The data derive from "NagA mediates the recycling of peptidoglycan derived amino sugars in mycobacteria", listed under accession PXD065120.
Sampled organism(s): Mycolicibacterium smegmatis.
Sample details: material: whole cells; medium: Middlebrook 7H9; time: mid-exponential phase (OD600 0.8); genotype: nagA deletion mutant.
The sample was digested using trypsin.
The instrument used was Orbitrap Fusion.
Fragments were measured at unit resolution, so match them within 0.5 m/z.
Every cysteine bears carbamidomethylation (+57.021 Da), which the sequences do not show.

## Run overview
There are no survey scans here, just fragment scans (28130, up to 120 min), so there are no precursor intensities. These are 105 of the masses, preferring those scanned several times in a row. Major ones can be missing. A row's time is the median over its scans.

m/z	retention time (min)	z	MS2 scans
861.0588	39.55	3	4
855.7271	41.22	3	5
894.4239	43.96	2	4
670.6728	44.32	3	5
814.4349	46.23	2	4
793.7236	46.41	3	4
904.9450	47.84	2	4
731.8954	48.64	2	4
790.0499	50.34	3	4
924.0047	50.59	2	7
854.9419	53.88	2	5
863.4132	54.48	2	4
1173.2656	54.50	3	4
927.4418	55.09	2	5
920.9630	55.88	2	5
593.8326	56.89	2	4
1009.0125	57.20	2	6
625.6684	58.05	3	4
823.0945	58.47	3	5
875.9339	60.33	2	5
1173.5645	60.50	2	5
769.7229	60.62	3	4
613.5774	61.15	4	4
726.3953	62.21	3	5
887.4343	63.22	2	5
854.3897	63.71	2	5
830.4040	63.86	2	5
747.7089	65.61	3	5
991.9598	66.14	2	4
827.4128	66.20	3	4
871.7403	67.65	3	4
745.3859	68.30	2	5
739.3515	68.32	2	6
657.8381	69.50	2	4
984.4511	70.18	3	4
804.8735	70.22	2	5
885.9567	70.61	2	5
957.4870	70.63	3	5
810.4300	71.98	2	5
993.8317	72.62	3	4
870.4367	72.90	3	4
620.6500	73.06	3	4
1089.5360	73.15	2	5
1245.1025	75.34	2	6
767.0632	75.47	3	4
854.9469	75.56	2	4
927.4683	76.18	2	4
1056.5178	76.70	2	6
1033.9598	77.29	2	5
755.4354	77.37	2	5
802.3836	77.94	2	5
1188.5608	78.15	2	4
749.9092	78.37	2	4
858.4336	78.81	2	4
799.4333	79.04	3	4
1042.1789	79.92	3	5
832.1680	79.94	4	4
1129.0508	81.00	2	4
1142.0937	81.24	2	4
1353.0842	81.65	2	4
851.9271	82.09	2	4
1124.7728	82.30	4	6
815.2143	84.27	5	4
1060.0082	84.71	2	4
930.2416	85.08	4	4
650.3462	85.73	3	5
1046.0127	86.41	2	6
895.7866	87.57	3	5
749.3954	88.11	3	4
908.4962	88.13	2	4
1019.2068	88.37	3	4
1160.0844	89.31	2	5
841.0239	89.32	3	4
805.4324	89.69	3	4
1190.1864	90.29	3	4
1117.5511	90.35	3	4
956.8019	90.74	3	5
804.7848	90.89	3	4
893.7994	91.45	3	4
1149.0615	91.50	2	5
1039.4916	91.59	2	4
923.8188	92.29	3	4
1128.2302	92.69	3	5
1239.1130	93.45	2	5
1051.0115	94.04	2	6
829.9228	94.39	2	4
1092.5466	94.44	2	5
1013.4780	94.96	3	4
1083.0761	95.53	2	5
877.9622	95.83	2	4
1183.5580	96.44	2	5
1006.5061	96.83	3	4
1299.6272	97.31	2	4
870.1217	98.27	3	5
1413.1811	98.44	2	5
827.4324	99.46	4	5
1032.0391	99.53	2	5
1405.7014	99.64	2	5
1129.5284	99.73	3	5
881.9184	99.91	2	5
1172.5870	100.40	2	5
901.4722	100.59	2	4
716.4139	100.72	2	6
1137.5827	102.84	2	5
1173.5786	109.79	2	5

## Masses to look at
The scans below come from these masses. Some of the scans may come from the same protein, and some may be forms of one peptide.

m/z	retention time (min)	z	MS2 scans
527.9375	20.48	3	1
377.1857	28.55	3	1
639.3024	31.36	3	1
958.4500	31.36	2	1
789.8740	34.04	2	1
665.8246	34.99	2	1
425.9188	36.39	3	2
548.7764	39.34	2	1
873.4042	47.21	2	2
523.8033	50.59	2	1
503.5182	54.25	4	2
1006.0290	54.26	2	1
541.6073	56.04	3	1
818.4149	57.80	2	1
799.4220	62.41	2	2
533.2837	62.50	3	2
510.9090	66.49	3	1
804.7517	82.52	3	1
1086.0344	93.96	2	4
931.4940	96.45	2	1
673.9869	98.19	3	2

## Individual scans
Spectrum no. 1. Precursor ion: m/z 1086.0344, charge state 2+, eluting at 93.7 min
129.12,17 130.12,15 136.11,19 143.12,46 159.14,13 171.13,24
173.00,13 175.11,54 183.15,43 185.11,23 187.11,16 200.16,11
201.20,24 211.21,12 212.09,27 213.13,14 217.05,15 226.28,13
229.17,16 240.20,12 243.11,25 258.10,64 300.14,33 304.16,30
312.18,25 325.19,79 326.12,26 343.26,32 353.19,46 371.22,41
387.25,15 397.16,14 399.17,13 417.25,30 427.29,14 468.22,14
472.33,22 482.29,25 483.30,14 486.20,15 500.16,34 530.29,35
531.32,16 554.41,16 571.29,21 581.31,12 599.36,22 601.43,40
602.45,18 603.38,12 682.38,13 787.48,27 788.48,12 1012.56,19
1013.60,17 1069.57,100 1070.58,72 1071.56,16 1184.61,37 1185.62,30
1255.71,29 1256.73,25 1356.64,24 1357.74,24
Assignments:
y1 175.11
y2 304.16
y3 417.25
y4 530.29
y5 601.43
y6 787.48
y8 1012.56
y9 1069.57
y10 1184.61
y11 1255.71
y12 1356.64
b2 201.20
b3 258.10
b4 371.22
b5 500.16
b6 599.36
b2-H2O 183.15
b3-H2O 240.20
b4-H2O 353.19
b5-H2O 482.29
b6-H2O 581.31
b7-H2O 682.38
a2 173.00
a5 472.33
a6 571.29
imm. W 159.14
y4 iso1 531.32
y5 iso1 602.45
y6 iso1 788.48
y9 iso1 1070.58
y10 iso1 1185.62
y11 iso1 1256.73
y12 iso1 1357.74
Best match: EAGIEVTDTADGPQWALIER [confident]
From: Cysteine--tRNA ligase (cysS, A0R558)

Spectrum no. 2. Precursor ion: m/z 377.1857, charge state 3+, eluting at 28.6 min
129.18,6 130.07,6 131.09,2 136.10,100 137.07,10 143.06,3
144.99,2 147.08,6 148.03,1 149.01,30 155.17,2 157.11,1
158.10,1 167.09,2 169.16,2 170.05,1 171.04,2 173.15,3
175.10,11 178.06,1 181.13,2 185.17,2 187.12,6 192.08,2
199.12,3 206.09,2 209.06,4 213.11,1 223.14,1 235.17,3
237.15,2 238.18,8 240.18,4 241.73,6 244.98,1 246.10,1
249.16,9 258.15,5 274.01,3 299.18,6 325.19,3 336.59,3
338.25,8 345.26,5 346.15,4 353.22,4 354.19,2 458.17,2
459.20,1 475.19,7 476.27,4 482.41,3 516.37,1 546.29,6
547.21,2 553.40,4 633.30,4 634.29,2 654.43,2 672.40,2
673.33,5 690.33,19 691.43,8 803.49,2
Assignments:
y1 175.10
y2 338.25
y3 475.19
y4 546.29
y5 633.30
y6 690.33
y7 803.49
b4^2 249.16
y6-NH3 673.33
a2 299.18
imm. Y 136.10
y4 iso1 547.21
y6 iso1 691.43
Best match: YYLGSAHYR [confident]
From: Cysteine--tRNA ligase (cysS, A0R558)

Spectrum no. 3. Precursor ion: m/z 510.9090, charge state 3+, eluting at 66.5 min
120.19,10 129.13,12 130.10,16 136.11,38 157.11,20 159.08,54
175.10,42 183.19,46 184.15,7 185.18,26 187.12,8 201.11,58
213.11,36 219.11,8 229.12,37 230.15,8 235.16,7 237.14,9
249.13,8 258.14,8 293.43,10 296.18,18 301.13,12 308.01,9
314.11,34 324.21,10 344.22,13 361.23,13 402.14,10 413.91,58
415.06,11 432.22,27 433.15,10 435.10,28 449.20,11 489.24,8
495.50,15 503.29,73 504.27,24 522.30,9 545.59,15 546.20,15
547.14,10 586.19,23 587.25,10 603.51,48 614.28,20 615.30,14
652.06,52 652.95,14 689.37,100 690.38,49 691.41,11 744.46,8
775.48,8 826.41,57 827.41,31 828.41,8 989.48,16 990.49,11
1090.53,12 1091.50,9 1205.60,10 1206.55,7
Assignments:
y1 175.10
y2 361.23
y3 432.22
y4 503.29
y5 689.37
y6 826.41
y6^2 413.91
y7 989.48
y7^2 495.50
y8 1090.53
y8^2 546.20
y9 1205.60
y9^2 603.51
y10^2 652.06
y10^3 435.10
b2 229.12
b10^2 586.19
y1-H2O 157.11
a2 201.11
y2-NH3 or b6-H2O^2 344.22
imm. Y 136.11
imm. W 159.08
y3 iso1 433.15
y4 iso1 504.27
y5 iso1 690.38
y6 iso1 827.41
y7 iso1 990.49
y8 iso1 1091.50
y9 iso1 1206.55
Best match: LDPDTYHWAAWR [confident]
From: AMP-dependent synthetase and ligase (MSMEI_5255, I7FS83)

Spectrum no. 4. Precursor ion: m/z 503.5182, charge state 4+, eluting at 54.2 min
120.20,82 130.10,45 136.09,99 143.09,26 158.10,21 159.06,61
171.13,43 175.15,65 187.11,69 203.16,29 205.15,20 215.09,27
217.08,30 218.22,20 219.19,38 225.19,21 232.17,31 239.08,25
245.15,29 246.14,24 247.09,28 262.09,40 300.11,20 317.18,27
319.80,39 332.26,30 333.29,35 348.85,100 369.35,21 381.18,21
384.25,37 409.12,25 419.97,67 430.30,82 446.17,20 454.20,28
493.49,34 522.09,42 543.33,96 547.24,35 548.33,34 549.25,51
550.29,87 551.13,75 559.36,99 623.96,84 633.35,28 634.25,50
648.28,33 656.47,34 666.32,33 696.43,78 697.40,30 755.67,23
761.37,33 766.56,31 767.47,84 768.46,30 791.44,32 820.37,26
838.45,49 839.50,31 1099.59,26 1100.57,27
Assignments:
y1 175.15
y2 246.14
y3 317.18
y4 430.30
y5 559.36
y6 696.43
y7 767.47
y7^2 384.25
y8 838.45
y10^2 522.09
y11 1099.59
y11^2 550.29
y12^2 623.96
y15^2 766.56
y19^3 633.35
b2 171.13
b7 666.32
b16^2 791.44
y1-NH3 158.10
y3-NH3 300.11
y8-H2O 820.37
b3-NH3 225.19
a2 143.09
imm. F 120.20
y6 iso1 697.40
y7 iso1 768.46
y8 iso1 839.50
Best match: LGATHSVVFGGFAAHELAAR [confident]
From: AMP-dependent synthetase and ligase (MSMEI_5255, I7FS83)

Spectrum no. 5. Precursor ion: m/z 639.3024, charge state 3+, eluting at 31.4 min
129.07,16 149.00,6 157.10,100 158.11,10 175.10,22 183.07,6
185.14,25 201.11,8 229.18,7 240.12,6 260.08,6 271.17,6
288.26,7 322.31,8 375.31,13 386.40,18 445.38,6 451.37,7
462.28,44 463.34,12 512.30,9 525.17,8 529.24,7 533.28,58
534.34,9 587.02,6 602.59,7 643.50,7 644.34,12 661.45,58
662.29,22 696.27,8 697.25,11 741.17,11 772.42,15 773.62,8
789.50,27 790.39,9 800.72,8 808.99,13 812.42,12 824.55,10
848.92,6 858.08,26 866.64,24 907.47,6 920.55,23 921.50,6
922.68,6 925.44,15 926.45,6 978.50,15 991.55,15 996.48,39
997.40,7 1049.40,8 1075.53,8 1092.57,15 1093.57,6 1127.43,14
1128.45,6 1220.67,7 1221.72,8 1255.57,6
Assignments:
y1 175.10
y2 288.26
y3 375.31
y4 462.28
y5 533.28
y6 661.45
y7 789.50
y8 920.55
y9 991.55
y10 1092.57
y11 1220.67
y15^2 808.99
y16^2 866.64
b2 185.14
b7 696.27
b9 925.44
b10 996.48
b11 1127.43
b12 1255.57
y2-NH3 271.17
y6-NH3 644.34
y7-NH3 772.42
y10-NH3 1075.53
b9-H2O 907.47
b10-H2O 978.50
y1-H2O or a2 157.10
y5 iso1 534.34
y6 iso1 662.29
y7 iso1 790.39
y8 iso1 921.50
b9 iso1 926.45
b10 iso1 997.40
y10 iso1 1093.57
b11 iso1 1128.45
Best match: ALDSGDHQTAMQQASSIR [confident]
From: Cysteine--tRNA ligase (cysS, A0R558)

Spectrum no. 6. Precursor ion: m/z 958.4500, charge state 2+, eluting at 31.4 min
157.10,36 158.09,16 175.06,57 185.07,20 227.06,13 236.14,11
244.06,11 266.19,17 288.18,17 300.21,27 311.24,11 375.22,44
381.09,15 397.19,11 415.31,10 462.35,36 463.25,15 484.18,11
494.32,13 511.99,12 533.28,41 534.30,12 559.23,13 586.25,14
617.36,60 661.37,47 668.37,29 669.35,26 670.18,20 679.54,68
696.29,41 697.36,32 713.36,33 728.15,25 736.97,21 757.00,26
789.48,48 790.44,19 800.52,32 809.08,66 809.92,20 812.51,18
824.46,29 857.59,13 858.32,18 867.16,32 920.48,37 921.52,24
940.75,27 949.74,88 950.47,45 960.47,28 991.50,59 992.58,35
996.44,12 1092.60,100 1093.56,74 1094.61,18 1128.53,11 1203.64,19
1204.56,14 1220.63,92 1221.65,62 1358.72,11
The same neutral mass as scan 5, in a different charge state and at about the same time. The peaks in common include that scan's y5, y6, y7, y8, y9, y10, y11 and y15^2.
Assignments:
y1 175.06
y2 288.18
y3 375.22
y4 462.35
y5 533.28
y6 661.37
y7 789.48
y8 920.48
y9 991.50
y10 1092.60
y11 1220.63
y12^2 679.54
y13^2 736.97
y15^2 809.08
b2 185.07
b3 300.21
b6 559.23
b7 696.29
b8 824.46
b10 996.44
y11-NH3 1203.64
y16-H2O^2 857.59
a2 157.10
a7 668.37
precursor-H2O^2 949.74
y4 iso1 463.25
y5 iso1 534.30
y7 iso1 790.44
y8 iso1 921.52
y9 iso1 992.58
y10 iso1 1093.56
y11-NH3 iso1 1204.56
y11 iso1 1221.65
Best match: ALDSGDHQTAMQQASSIR [confident]
From: Cysteine--tRNA ligase (cysS, A0R558)

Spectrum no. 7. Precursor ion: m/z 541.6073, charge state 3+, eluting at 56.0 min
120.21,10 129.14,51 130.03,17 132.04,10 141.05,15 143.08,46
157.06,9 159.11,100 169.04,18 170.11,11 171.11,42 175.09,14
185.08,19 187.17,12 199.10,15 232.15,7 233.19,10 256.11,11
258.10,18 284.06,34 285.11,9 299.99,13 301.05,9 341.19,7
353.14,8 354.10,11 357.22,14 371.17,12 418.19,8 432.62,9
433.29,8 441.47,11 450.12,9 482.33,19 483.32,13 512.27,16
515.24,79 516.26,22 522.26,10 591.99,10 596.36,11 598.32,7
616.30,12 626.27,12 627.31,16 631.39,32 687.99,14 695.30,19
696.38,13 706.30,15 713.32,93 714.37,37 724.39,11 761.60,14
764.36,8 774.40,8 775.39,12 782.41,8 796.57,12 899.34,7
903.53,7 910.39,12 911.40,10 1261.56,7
Assignments:
y1 175.09
y2 232.15
y3 418.19
y4 515.24
y4^2 258.10
y5 616.30
y6 713.32
y6^2 357.22
y7 899.34
y7^2 450.12
b4 354.10
b8 724.39
b9 910.39
y1-H2O 157.06
y6-H2O 695.30
y14-H2O^2 774.40
b6-H2O 522.26
b8-H2O 706.30
a6 512.27
b2 or b3^2 129.14
imm. W 159.11
y4 iso1 516.26
y6 iso1 714.37
Best match: GAKPGEPSWPTPWGR [confident]
From: Cysteine--tRNA ligase (cysS, A0R558)

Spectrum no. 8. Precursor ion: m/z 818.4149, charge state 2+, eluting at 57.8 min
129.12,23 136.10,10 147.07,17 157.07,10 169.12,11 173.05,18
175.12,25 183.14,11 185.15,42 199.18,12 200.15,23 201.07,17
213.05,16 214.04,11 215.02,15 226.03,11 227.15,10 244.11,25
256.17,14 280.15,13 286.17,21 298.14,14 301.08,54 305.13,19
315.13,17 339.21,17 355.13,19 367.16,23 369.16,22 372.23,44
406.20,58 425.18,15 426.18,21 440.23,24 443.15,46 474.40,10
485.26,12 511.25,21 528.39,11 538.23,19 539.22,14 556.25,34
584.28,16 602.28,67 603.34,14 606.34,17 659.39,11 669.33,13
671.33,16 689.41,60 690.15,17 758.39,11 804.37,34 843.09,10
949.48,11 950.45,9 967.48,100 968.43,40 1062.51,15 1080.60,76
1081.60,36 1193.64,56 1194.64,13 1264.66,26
Assignments:
y1 147.07
y3 305.13
y4 406.20
y6 602.28
y7 689.41
y8 804.37
y9 967.48
y10 1080.60
y11 1193.64
y12 1264.66
b2 173.05
b3 301.08
b4 372.23
b5 443.15
b6 556.25
b7 669.33
y1-H2O 129.12
y6-H2O 584.28
y7-H2O 671.33
y9-H2O 949.48
y10-H2O 1062.51
b4-NH3 355.13
b5-H2O 425.18
b5-NH3 426.18
b6-H2O 538.23
imm. Y 136.10
y6 iso1 603.34
y9 iso1 968.43
y10 iso1 1081.60
y11 iso1 1194.64
Best match: GDQAALIYDSPVTGTK [confident]
From: AMP-dependent synthetase and ligase (MSMEI_5255, I7FS83)

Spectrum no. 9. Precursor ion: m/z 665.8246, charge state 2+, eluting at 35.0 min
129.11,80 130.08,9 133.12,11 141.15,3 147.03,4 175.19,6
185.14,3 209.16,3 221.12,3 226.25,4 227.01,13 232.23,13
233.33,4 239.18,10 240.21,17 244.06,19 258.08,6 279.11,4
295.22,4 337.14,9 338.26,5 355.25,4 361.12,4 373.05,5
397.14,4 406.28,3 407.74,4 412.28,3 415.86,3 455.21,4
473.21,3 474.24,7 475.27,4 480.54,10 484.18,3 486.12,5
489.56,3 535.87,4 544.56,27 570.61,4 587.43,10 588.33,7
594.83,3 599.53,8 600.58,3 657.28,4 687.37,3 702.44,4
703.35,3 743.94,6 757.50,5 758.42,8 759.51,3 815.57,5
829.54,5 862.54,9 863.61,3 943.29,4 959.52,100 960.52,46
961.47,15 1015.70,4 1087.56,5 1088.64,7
Assignments:
y1 175.19
y2 232.23
y3 361.12
y4 474.24
y5 587.43
y6 702.44
y7 862.54
y8 959.52
y8^2 480.54
y9 1087.56
y9^2 544.56
b2 244.06
y10-H2O^2 599.53
b2-H2O 226.25
b2-NH3 227.01
b3-NH3 355.25
y7 iso1 863.61
y8 iso1 960.52
Best match: DQKPCDLIEGR [confident]
From: AMP-dependent synthetase and ligase (MSMEI_5255, I7FS83)

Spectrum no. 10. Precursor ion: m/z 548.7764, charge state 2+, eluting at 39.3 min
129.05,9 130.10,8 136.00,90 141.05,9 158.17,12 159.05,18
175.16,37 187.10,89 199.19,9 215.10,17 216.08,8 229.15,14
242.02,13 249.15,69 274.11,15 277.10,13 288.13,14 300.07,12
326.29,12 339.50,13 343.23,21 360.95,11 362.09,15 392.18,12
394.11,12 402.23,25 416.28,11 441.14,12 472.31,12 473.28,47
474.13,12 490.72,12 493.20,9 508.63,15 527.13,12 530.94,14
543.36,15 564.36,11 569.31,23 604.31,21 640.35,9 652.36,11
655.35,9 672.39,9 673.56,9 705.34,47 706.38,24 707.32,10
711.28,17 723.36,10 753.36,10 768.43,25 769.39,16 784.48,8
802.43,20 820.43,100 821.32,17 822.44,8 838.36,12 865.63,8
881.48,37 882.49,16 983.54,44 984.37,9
Assignments:
y1 175.16
y2 274.11
y4 402.23
y5 473.28
y6 604.31
y7 705.34
y8 820.43
y9 983.54
b2 277.10
b3 392.18
b4 493.20
y8-H2O 802.43
a2 249.15
imm. Y 136.00
y5 iso1 474.13
y7 iso1 706.38
y8 iso1 821.32
y9 iso1 984.37
Best match: LYDTMAGAVR [confident]
From: Cysteine--tRNA ligase (cysS, A0R558)

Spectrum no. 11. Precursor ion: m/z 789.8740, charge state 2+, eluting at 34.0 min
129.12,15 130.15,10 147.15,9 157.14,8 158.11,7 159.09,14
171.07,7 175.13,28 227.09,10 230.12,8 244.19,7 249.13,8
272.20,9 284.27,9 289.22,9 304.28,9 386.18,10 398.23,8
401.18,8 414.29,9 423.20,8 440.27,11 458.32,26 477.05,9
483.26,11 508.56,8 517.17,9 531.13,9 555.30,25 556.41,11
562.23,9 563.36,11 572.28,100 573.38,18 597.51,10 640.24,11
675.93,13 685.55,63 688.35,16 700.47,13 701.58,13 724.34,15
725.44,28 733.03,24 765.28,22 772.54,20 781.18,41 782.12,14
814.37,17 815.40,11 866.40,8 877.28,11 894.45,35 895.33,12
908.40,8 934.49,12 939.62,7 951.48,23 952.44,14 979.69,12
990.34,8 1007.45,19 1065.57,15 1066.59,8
Assignments:
y2 289.22
y4 572.28
y5 685.55
y6 814.37
y7 951.48
y8 1065.57
y9^2 597.51
b2 157.14
b4 386.18
b7 765.28
b8 894.45
b9 1007.45
y4-NH3 555.30
y7-NH3 934.49
b8-NH3 877.28
b9-NH3 990.34
a2 129.12
a8 866.40
precursor-H2O^2 781.18
imm. W 159.09
y4-NH3 iso1 556.41
y4 iso1 573.38
y6 iso1 815.40
b8 iso1 895.33
y7 iso1 952.44
y8 iso1 1066.59
Best match: VGNDQNHELPWRN [confident]
From: Pantothenate synthetase (panC, A0R580)

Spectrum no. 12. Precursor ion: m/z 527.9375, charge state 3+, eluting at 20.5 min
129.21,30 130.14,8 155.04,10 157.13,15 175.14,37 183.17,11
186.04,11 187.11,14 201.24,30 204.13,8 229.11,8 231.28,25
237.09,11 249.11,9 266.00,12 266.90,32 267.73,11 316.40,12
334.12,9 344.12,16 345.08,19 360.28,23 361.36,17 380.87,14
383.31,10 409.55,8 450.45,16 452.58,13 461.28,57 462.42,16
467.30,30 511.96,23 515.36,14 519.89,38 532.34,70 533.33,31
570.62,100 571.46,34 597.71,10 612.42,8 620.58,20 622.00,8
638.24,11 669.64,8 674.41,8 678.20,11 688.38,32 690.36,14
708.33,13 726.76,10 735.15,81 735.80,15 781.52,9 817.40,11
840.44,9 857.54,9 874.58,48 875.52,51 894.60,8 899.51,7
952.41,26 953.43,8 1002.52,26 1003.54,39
Assignments:
y1 175.14
y3 360.28
y4 461.28
y4^2 231.28
y5 532.34
y5^2 266.90
y6^2 316.40
y7 688.38
y8 817.40
y8^2 409.55
y9 874.58
y10 1002.52
y11^2 570.62
y11^3 380.87
y14^2 735.15
b2 229.11
b3 344.12
b6 708.33
b7^2 383.31
y1-H2O 157.13
b6-H2O 690.36
b9-H2O^2 467.30
a2 201.24
y4 iso1 462.42
y5 iso1 533.33
Best match: IDDVHQGEGVATGKR [confident]
From: Cysteine--tRNA ligase (cysS, A0R558)

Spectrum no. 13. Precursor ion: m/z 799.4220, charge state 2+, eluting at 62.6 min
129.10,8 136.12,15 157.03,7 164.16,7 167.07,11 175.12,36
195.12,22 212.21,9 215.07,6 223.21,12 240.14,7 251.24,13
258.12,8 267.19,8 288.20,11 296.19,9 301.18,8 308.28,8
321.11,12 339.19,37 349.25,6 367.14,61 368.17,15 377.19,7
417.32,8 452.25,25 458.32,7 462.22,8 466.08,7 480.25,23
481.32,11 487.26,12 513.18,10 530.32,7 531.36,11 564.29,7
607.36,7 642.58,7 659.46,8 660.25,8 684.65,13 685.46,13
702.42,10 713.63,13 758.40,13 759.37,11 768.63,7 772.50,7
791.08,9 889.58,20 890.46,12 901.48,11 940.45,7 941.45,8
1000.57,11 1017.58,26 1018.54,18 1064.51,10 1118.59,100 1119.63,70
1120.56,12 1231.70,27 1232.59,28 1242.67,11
Assignments:
y1 175.12
y3 417.32
y4 530.32
y5 659.46
y6 758.40
y7 889.58
y8 1017.58
y9 1118.59
y10 1231.70
y12^2 713.63
b4 367.14
b5 480.25
y1-H2O 157.03
y10-H2O^2 607.36
b3-H2O 212.21
b4-H2O 349.25
b5-H2O 462.22
b6-NH3 564.29
a4 339.19
a5 452.25
b4 iso1 368.17
y7 iso1 890.46
y8 iso1 1018.54
y9 iso1 1119.63
Best match: ATGHITQMVELIER [confident]
From: Cysteine--tRNA ligase (cysS, A0R558)

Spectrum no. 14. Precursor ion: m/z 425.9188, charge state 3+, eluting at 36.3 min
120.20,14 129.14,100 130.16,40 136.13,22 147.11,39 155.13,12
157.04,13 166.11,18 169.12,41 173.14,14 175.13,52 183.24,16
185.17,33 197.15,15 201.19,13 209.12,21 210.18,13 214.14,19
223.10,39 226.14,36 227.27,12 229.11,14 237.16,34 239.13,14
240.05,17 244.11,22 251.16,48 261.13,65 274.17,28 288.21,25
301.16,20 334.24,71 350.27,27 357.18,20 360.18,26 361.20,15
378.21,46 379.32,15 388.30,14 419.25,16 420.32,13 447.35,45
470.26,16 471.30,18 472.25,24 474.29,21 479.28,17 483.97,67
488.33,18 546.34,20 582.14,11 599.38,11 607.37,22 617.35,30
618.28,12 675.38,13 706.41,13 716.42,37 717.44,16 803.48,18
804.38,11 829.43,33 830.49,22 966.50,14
Assignments:
y1 147.11
y3^2 197.15
b4 472.25
y5-NH3 546.34
b2-NH3 239.13
b7^2 or a3 357.18
imm. F 120.20
Best match: VRESIGAVAVFK [fairly confident]
From: AMP-dependent synthetase and ligase (MSMEI_5255, I7FS83)

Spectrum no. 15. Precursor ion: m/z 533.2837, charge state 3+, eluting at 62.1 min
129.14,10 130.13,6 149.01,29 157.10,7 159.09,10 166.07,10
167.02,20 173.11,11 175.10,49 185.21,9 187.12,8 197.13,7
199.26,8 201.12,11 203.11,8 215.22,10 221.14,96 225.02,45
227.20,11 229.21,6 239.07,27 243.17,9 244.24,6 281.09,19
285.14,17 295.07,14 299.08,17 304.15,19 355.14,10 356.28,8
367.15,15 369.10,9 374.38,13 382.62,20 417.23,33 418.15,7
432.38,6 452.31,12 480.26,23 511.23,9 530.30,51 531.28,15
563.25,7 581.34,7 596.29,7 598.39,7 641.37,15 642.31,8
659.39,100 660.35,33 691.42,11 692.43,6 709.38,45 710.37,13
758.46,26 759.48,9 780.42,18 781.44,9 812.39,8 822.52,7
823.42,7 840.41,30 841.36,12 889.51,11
The same neutral mass as scan 13, in a different charge state. Recurring here: that scan's b4, b5, y1, y3, y4, y5, y6 and y7.
Assignments:
y1 175.10
y2 304.15
y3 417.23
y4 530.30
y5 659.39
y6 758.46
y7 889.51
b2 173.11
b4 367.15
b5 480.26
b6 581.34
b7 709.38
b7^2 355.14
b8 840.41
y1-H2O 157.10
y5-H2O 641.37
b6-H2O 563.25
b8-NH3 823.42
a5 452.31
y3 iso1 418.15
y4 iso1 531.28
y5 iso1 660.35
b7 iso1 710.37
y6 iso1 759.48
b8 iso1 841.36
Best match: ATGHITQMVELIER [confident]
From: Cysteine--tRNA ligase (cysS, A0R558)

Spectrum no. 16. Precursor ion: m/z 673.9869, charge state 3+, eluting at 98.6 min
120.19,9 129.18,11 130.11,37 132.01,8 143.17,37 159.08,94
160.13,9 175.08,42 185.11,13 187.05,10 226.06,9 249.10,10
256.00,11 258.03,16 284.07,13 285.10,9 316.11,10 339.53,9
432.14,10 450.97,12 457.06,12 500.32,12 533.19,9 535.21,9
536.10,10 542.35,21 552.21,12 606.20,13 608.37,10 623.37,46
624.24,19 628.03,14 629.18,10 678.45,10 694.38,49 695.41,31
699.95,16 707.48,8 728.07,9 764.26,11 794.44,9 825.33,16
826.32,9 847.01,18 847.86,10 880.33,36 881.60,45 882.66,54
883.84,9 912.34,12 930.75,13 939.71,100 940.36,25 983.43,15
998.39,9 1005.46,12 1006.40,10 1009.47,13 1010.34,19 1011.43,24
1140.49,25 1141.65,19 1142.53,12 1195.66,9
Assignments:
y1 175.08
y3^2 226.06
y4 552.21
y5 623.37
y6 694.38
y7 880.33
y8 1009.47
y9 1195.66
y14^2 881.60
y15^2 939.71
b2 143.17
b3 258.03
b6 542.35
b8 825.33
b9 1011.43
b10 1140.49
y4-NH3 535.21
y5-NH3 606.20
imm. F 120.19
imm. W 159.08
y5 iso1 624.24
b8 iso1 826.32
b10 iso1 1141.65
Best match: AADAGRPWWEWAATFER [confident]
From: Cysteine--tRNA ligase (cysS, A0R558)

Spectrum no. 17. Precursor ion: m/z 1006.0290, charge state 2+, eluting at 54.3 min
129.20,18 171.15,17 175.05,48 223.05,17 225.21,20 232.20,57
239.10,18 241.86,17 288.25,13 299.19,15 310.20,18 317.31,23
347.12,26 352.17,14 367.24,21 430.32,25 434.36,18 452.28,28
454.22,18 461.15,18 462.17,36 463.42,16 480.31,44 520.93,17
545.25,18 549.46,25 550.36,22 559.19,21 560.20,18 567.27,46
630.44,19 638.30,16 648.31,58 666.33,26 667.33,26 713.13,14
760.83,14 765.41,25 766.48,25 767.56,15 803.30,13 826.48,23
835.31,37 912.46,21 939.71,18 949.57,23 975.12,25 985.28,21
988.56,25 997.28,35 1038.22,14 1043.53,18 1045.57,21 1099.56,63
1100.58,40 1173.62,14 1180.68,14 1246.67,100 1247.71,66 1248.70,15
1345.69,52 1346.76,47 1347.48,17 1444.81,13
The same neutral mass as scan 4, in a different charge state and at about the same time. Shared peaks include that scan's b2, b7, y1, y3, y4, y5 and y11.
Assignments:
y1 175.05
y3 317.31
y4 430.32
y5 559.19
y11 1099.56
y12 1246.67
y13 1345.69
y14 1444.81
y16^2 835.31
y19^2 949.57
b2 171.15
b5 480.31
b6 567.27
b7 666.33
b8 765.41
b9 912.46
b12 1173.62
y3-H2O 299.19
b5-H2O 462.17
b7-H2O 648.31
a5 452.28
a7 638.30
precursor-H2O^2 997.28
y11 iso1 1100.58
y12 iso1 1247.71
y13 iso1 1346.76
Best match: LGATHSVVFGGFAAHELAAR [confident]
From: AMP-dependent synthetase and ligase (MSMEI_5255, I7FS83)

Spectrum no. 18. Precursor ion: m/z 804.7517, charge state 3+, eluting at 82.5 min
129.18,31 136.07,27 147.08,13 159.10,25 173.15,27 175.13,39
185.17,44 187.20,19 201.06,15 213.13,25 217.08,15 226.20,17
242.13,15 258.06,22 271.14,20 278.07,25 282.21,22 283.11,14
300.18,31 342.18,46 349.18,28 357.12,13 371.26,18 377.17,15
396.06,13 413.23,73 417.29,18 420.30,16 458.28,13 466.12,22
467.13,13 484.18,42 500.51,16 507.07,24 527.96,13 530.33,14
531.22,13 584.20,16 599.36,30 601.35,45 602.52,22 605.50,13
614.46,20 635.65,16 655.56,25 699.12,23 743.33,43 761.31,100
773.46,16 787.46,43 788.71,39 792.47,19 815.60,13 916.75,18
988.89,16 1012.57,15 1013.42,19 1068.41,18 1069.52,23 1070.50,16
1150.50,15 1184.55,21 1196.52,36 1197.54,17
Compared with scan 1, this peptide measures about 241.18 Da heavier. The peaks in common include scan 1's y1, y3, y4, y5, y6, y8, y9 and y10.
Assignments:
y1 175.13
y3 417.29
y4 530.33
y5 601.35
y6 787.46
y7^2 458.28
y8 1012.57
y8^2 507.07
y9 1069.52
y10 1184.55
y21^2 1150.50
b2 242.13
b3 371.26
imm. W 159.10
y5 iso1 602.52
y9 iso1 1070.50
Best match: LKEAGIEVTDTADGPQWALIER [confident]
From: Cysteine--tRNA ligase (cysS, A0R558)

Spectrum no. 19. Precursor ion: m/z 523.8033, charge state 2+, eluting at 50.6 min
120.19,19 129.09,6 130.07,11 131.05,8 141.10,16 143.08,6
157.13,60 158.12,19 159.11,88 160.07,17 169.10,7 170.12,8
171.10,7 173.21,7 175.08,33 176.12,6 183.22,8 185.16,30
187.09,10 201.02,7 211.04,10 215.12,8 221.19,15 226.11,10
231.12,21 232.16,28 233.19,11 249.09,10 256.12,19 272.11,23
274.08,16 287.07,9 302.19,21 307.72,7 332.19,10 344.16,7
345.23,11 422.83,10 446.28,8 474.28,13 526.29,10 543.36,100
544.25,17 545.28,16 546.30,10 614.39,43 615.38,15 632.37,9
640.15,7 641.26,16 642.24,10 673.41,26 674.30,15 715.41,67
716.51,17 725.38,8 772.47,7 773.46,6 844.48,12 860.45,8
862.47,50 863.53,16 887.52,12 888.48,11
Assignments:
y1 175.08
y2 274.08
y3 345.23
y4 446.28
y5 543.36
y6 614.39
y6^2 307.72
y7 715.41
y8 862.47
b2 185.16
b3 332.19
b8 773.46
y2-H2O 256.12
y5-NH3 526.29
a2 or y1-H2O 157.13
y8-H2O or a9 844.48
imm. F 120.19
y5 iso1 544.25
y6 iso1 615.38
y7 iso1 716.51
y8 iso1 863.53
Best match: ALFTAPTAVR [confident]
From: AMP-dependent synthetase and ligase (MSMEI_5255, I7FS83)

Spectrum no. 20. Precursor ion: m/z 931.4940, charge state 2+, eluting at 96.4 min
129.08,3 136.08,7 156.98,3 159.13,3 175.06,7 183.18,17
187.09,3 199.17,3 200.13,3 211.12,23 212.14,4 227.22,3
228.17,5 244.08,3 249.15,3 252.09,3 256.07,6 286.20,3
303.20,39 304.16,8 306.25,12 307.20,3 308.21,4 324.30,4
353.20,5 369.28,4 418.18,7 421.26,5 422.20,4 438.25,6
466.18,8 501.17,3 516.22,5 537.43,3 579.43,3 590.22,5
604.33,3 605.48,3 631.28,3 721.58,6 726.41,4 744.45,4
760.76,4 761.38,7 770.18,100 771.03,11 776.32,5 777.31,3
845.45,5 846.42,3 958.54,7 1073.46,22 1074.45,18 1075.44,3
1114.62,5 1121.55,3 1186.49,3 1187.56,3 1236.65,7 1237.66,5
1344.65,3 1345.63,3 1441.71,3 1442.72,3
Assignments:
y1 175.06
y2 303.20
y3 418.18
y5 590.22
y6 776.32
y9 1073.46
y9^2 537.43
y10 1186.49
y12 1344.65
y13 1441.71
y14^2 770.18
b2 211.12
b3 324.30
b4 421.26
y2-NH3 286.20
y4-NH3 516.22
b3-H2O 306.25
a2 183.18
imm. W 159.13
y6 iso1 777.31
y9 iso1 1074.45
y10 iso1 1187.56
y12 iso1 1345.63
y13 iso1 1442.72
Best match: LPLPPGTLPTVWGDDQR [confident]
From: AMP-dependent synthetase and ligase (MSMEI_5255, I7FS83)

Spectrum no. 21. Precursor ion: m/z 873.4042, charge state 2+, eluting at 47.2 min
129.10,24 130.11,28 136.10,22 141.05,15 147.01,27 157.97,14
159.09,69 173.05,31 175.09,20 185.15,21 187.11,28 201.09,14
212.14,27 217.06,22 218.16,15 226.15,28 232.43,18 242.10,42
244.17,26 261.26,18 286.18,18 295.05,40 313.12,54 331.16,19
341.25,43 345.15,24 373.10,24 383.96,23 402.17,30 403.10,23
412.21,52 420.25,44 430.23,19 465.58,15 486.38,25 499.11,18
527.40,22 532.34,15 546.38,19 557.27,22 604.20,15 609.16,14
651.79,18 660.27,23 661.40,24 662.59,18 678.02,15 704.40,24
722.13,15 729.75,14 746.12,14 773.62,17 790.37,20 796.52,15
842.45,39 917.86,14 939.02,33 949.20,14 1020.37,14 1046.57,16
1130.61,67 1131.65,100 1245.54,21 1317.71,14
Assignments:
y1 147.01
y3 420.25
y6 661.40
y7 790.37
y10 1130.61
y11 1245.54
b2 187.11
b3 244.17
b4 331.16
b5 430.23
y1-H2O 129.10
y1-NH3 130.11
b3-H2O 226.15
b4-H2O 313.12
b5-H2O 412.21
a2 159.09
a5 or y3-H2O 402.17
Best match: ADGSVADPNEEGAICIK [confident]
From: AMP-dependent synthetase and ligase (MSMEI_5255, I7FS83)

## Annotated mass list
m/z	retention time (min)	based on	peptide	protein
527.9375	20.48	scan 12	IDDVHQGEGVATGKR	cysS
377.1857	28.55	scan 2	YYLGSAHYR	cysS
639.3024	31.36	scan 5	ALDSGDHQTAMQQASSIR	cysS
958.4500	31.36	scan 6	ALDSGDHQTAMQQASSIR	cysS
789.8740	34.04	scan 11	VGNDQNHELPWRN	panC
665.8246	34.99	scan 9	DQKPCDLIEGR	AMP-dependent synthetase and ligase (I7FS83)
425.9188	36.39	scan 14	VRESIGAVAVFK	AMP-dependent synthetase and ligase (I7FS83)
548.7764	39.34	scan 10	LYDTMAGAVR	cysS
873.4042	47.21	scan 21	ADGSVADPNEEGAICIK	AMP-dependent synthetase and ligase (I7FS83)
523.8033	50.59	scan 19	ALFTAPTAVR	AMP-dependent synthetase and ligase (I7FS83)
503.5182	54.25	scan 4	LGATHSVVFGGFAAHELAAR	AMP-dependent synthetase and ligase (I7FS83)
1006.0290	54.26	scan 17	LGATHSVVFGGFAAHELAAR	AMP-dependent synthetase and ligase (I7FS83)
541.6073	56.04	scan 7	GAKPGEPSWPTPWGR	cysS
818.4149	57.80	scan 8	GDQAALIYDSPVTGTK	AMP-dependent synthetase and ligase (I7FS83)
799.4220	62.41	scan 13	ATGHITQMVELIER	cysS
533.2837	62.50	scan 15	ATGHITQMVELIER	cysS
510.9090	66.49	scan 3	LDPDTYHWAAWR	AMP-dependent synthetase and ligase (I7FS83)
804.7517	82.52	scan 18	LKEAGIEVTDTADGPQWALIER	cysS
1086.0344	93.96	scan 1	EAGIEVTDTADGPQWALIER	cysS
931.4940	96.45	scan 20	LPLPPGTLPTVWGDDQR	AMP-dependent synthetase and ligase (I7FS83)
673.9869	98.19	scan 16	AADAGRPWWEWAATFER	cysS

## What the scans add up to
- Scans 1, 2, 5, 6, 7, 10, 12, 13, 15, 16 and 18: 9 peptides of Cysteine--tRNA ligase (cysS, A0R558). These scans cover residues 18-27, 92-108, 128-141, 173-187, 197-211, 301-309, 379-396 and 454-475 of its 477 residues.
- Scans 3, 4, 8, 9, 14, 17, 19, 20 and 21: 8 peptides of AMP-dependent synthetase and ligase (MSMEI_5255, I7FS83). These scans cover residues 67-82, 132-151, 199-209, 329-338, 368-379, 428-461 and 560-571 of its 623 residues.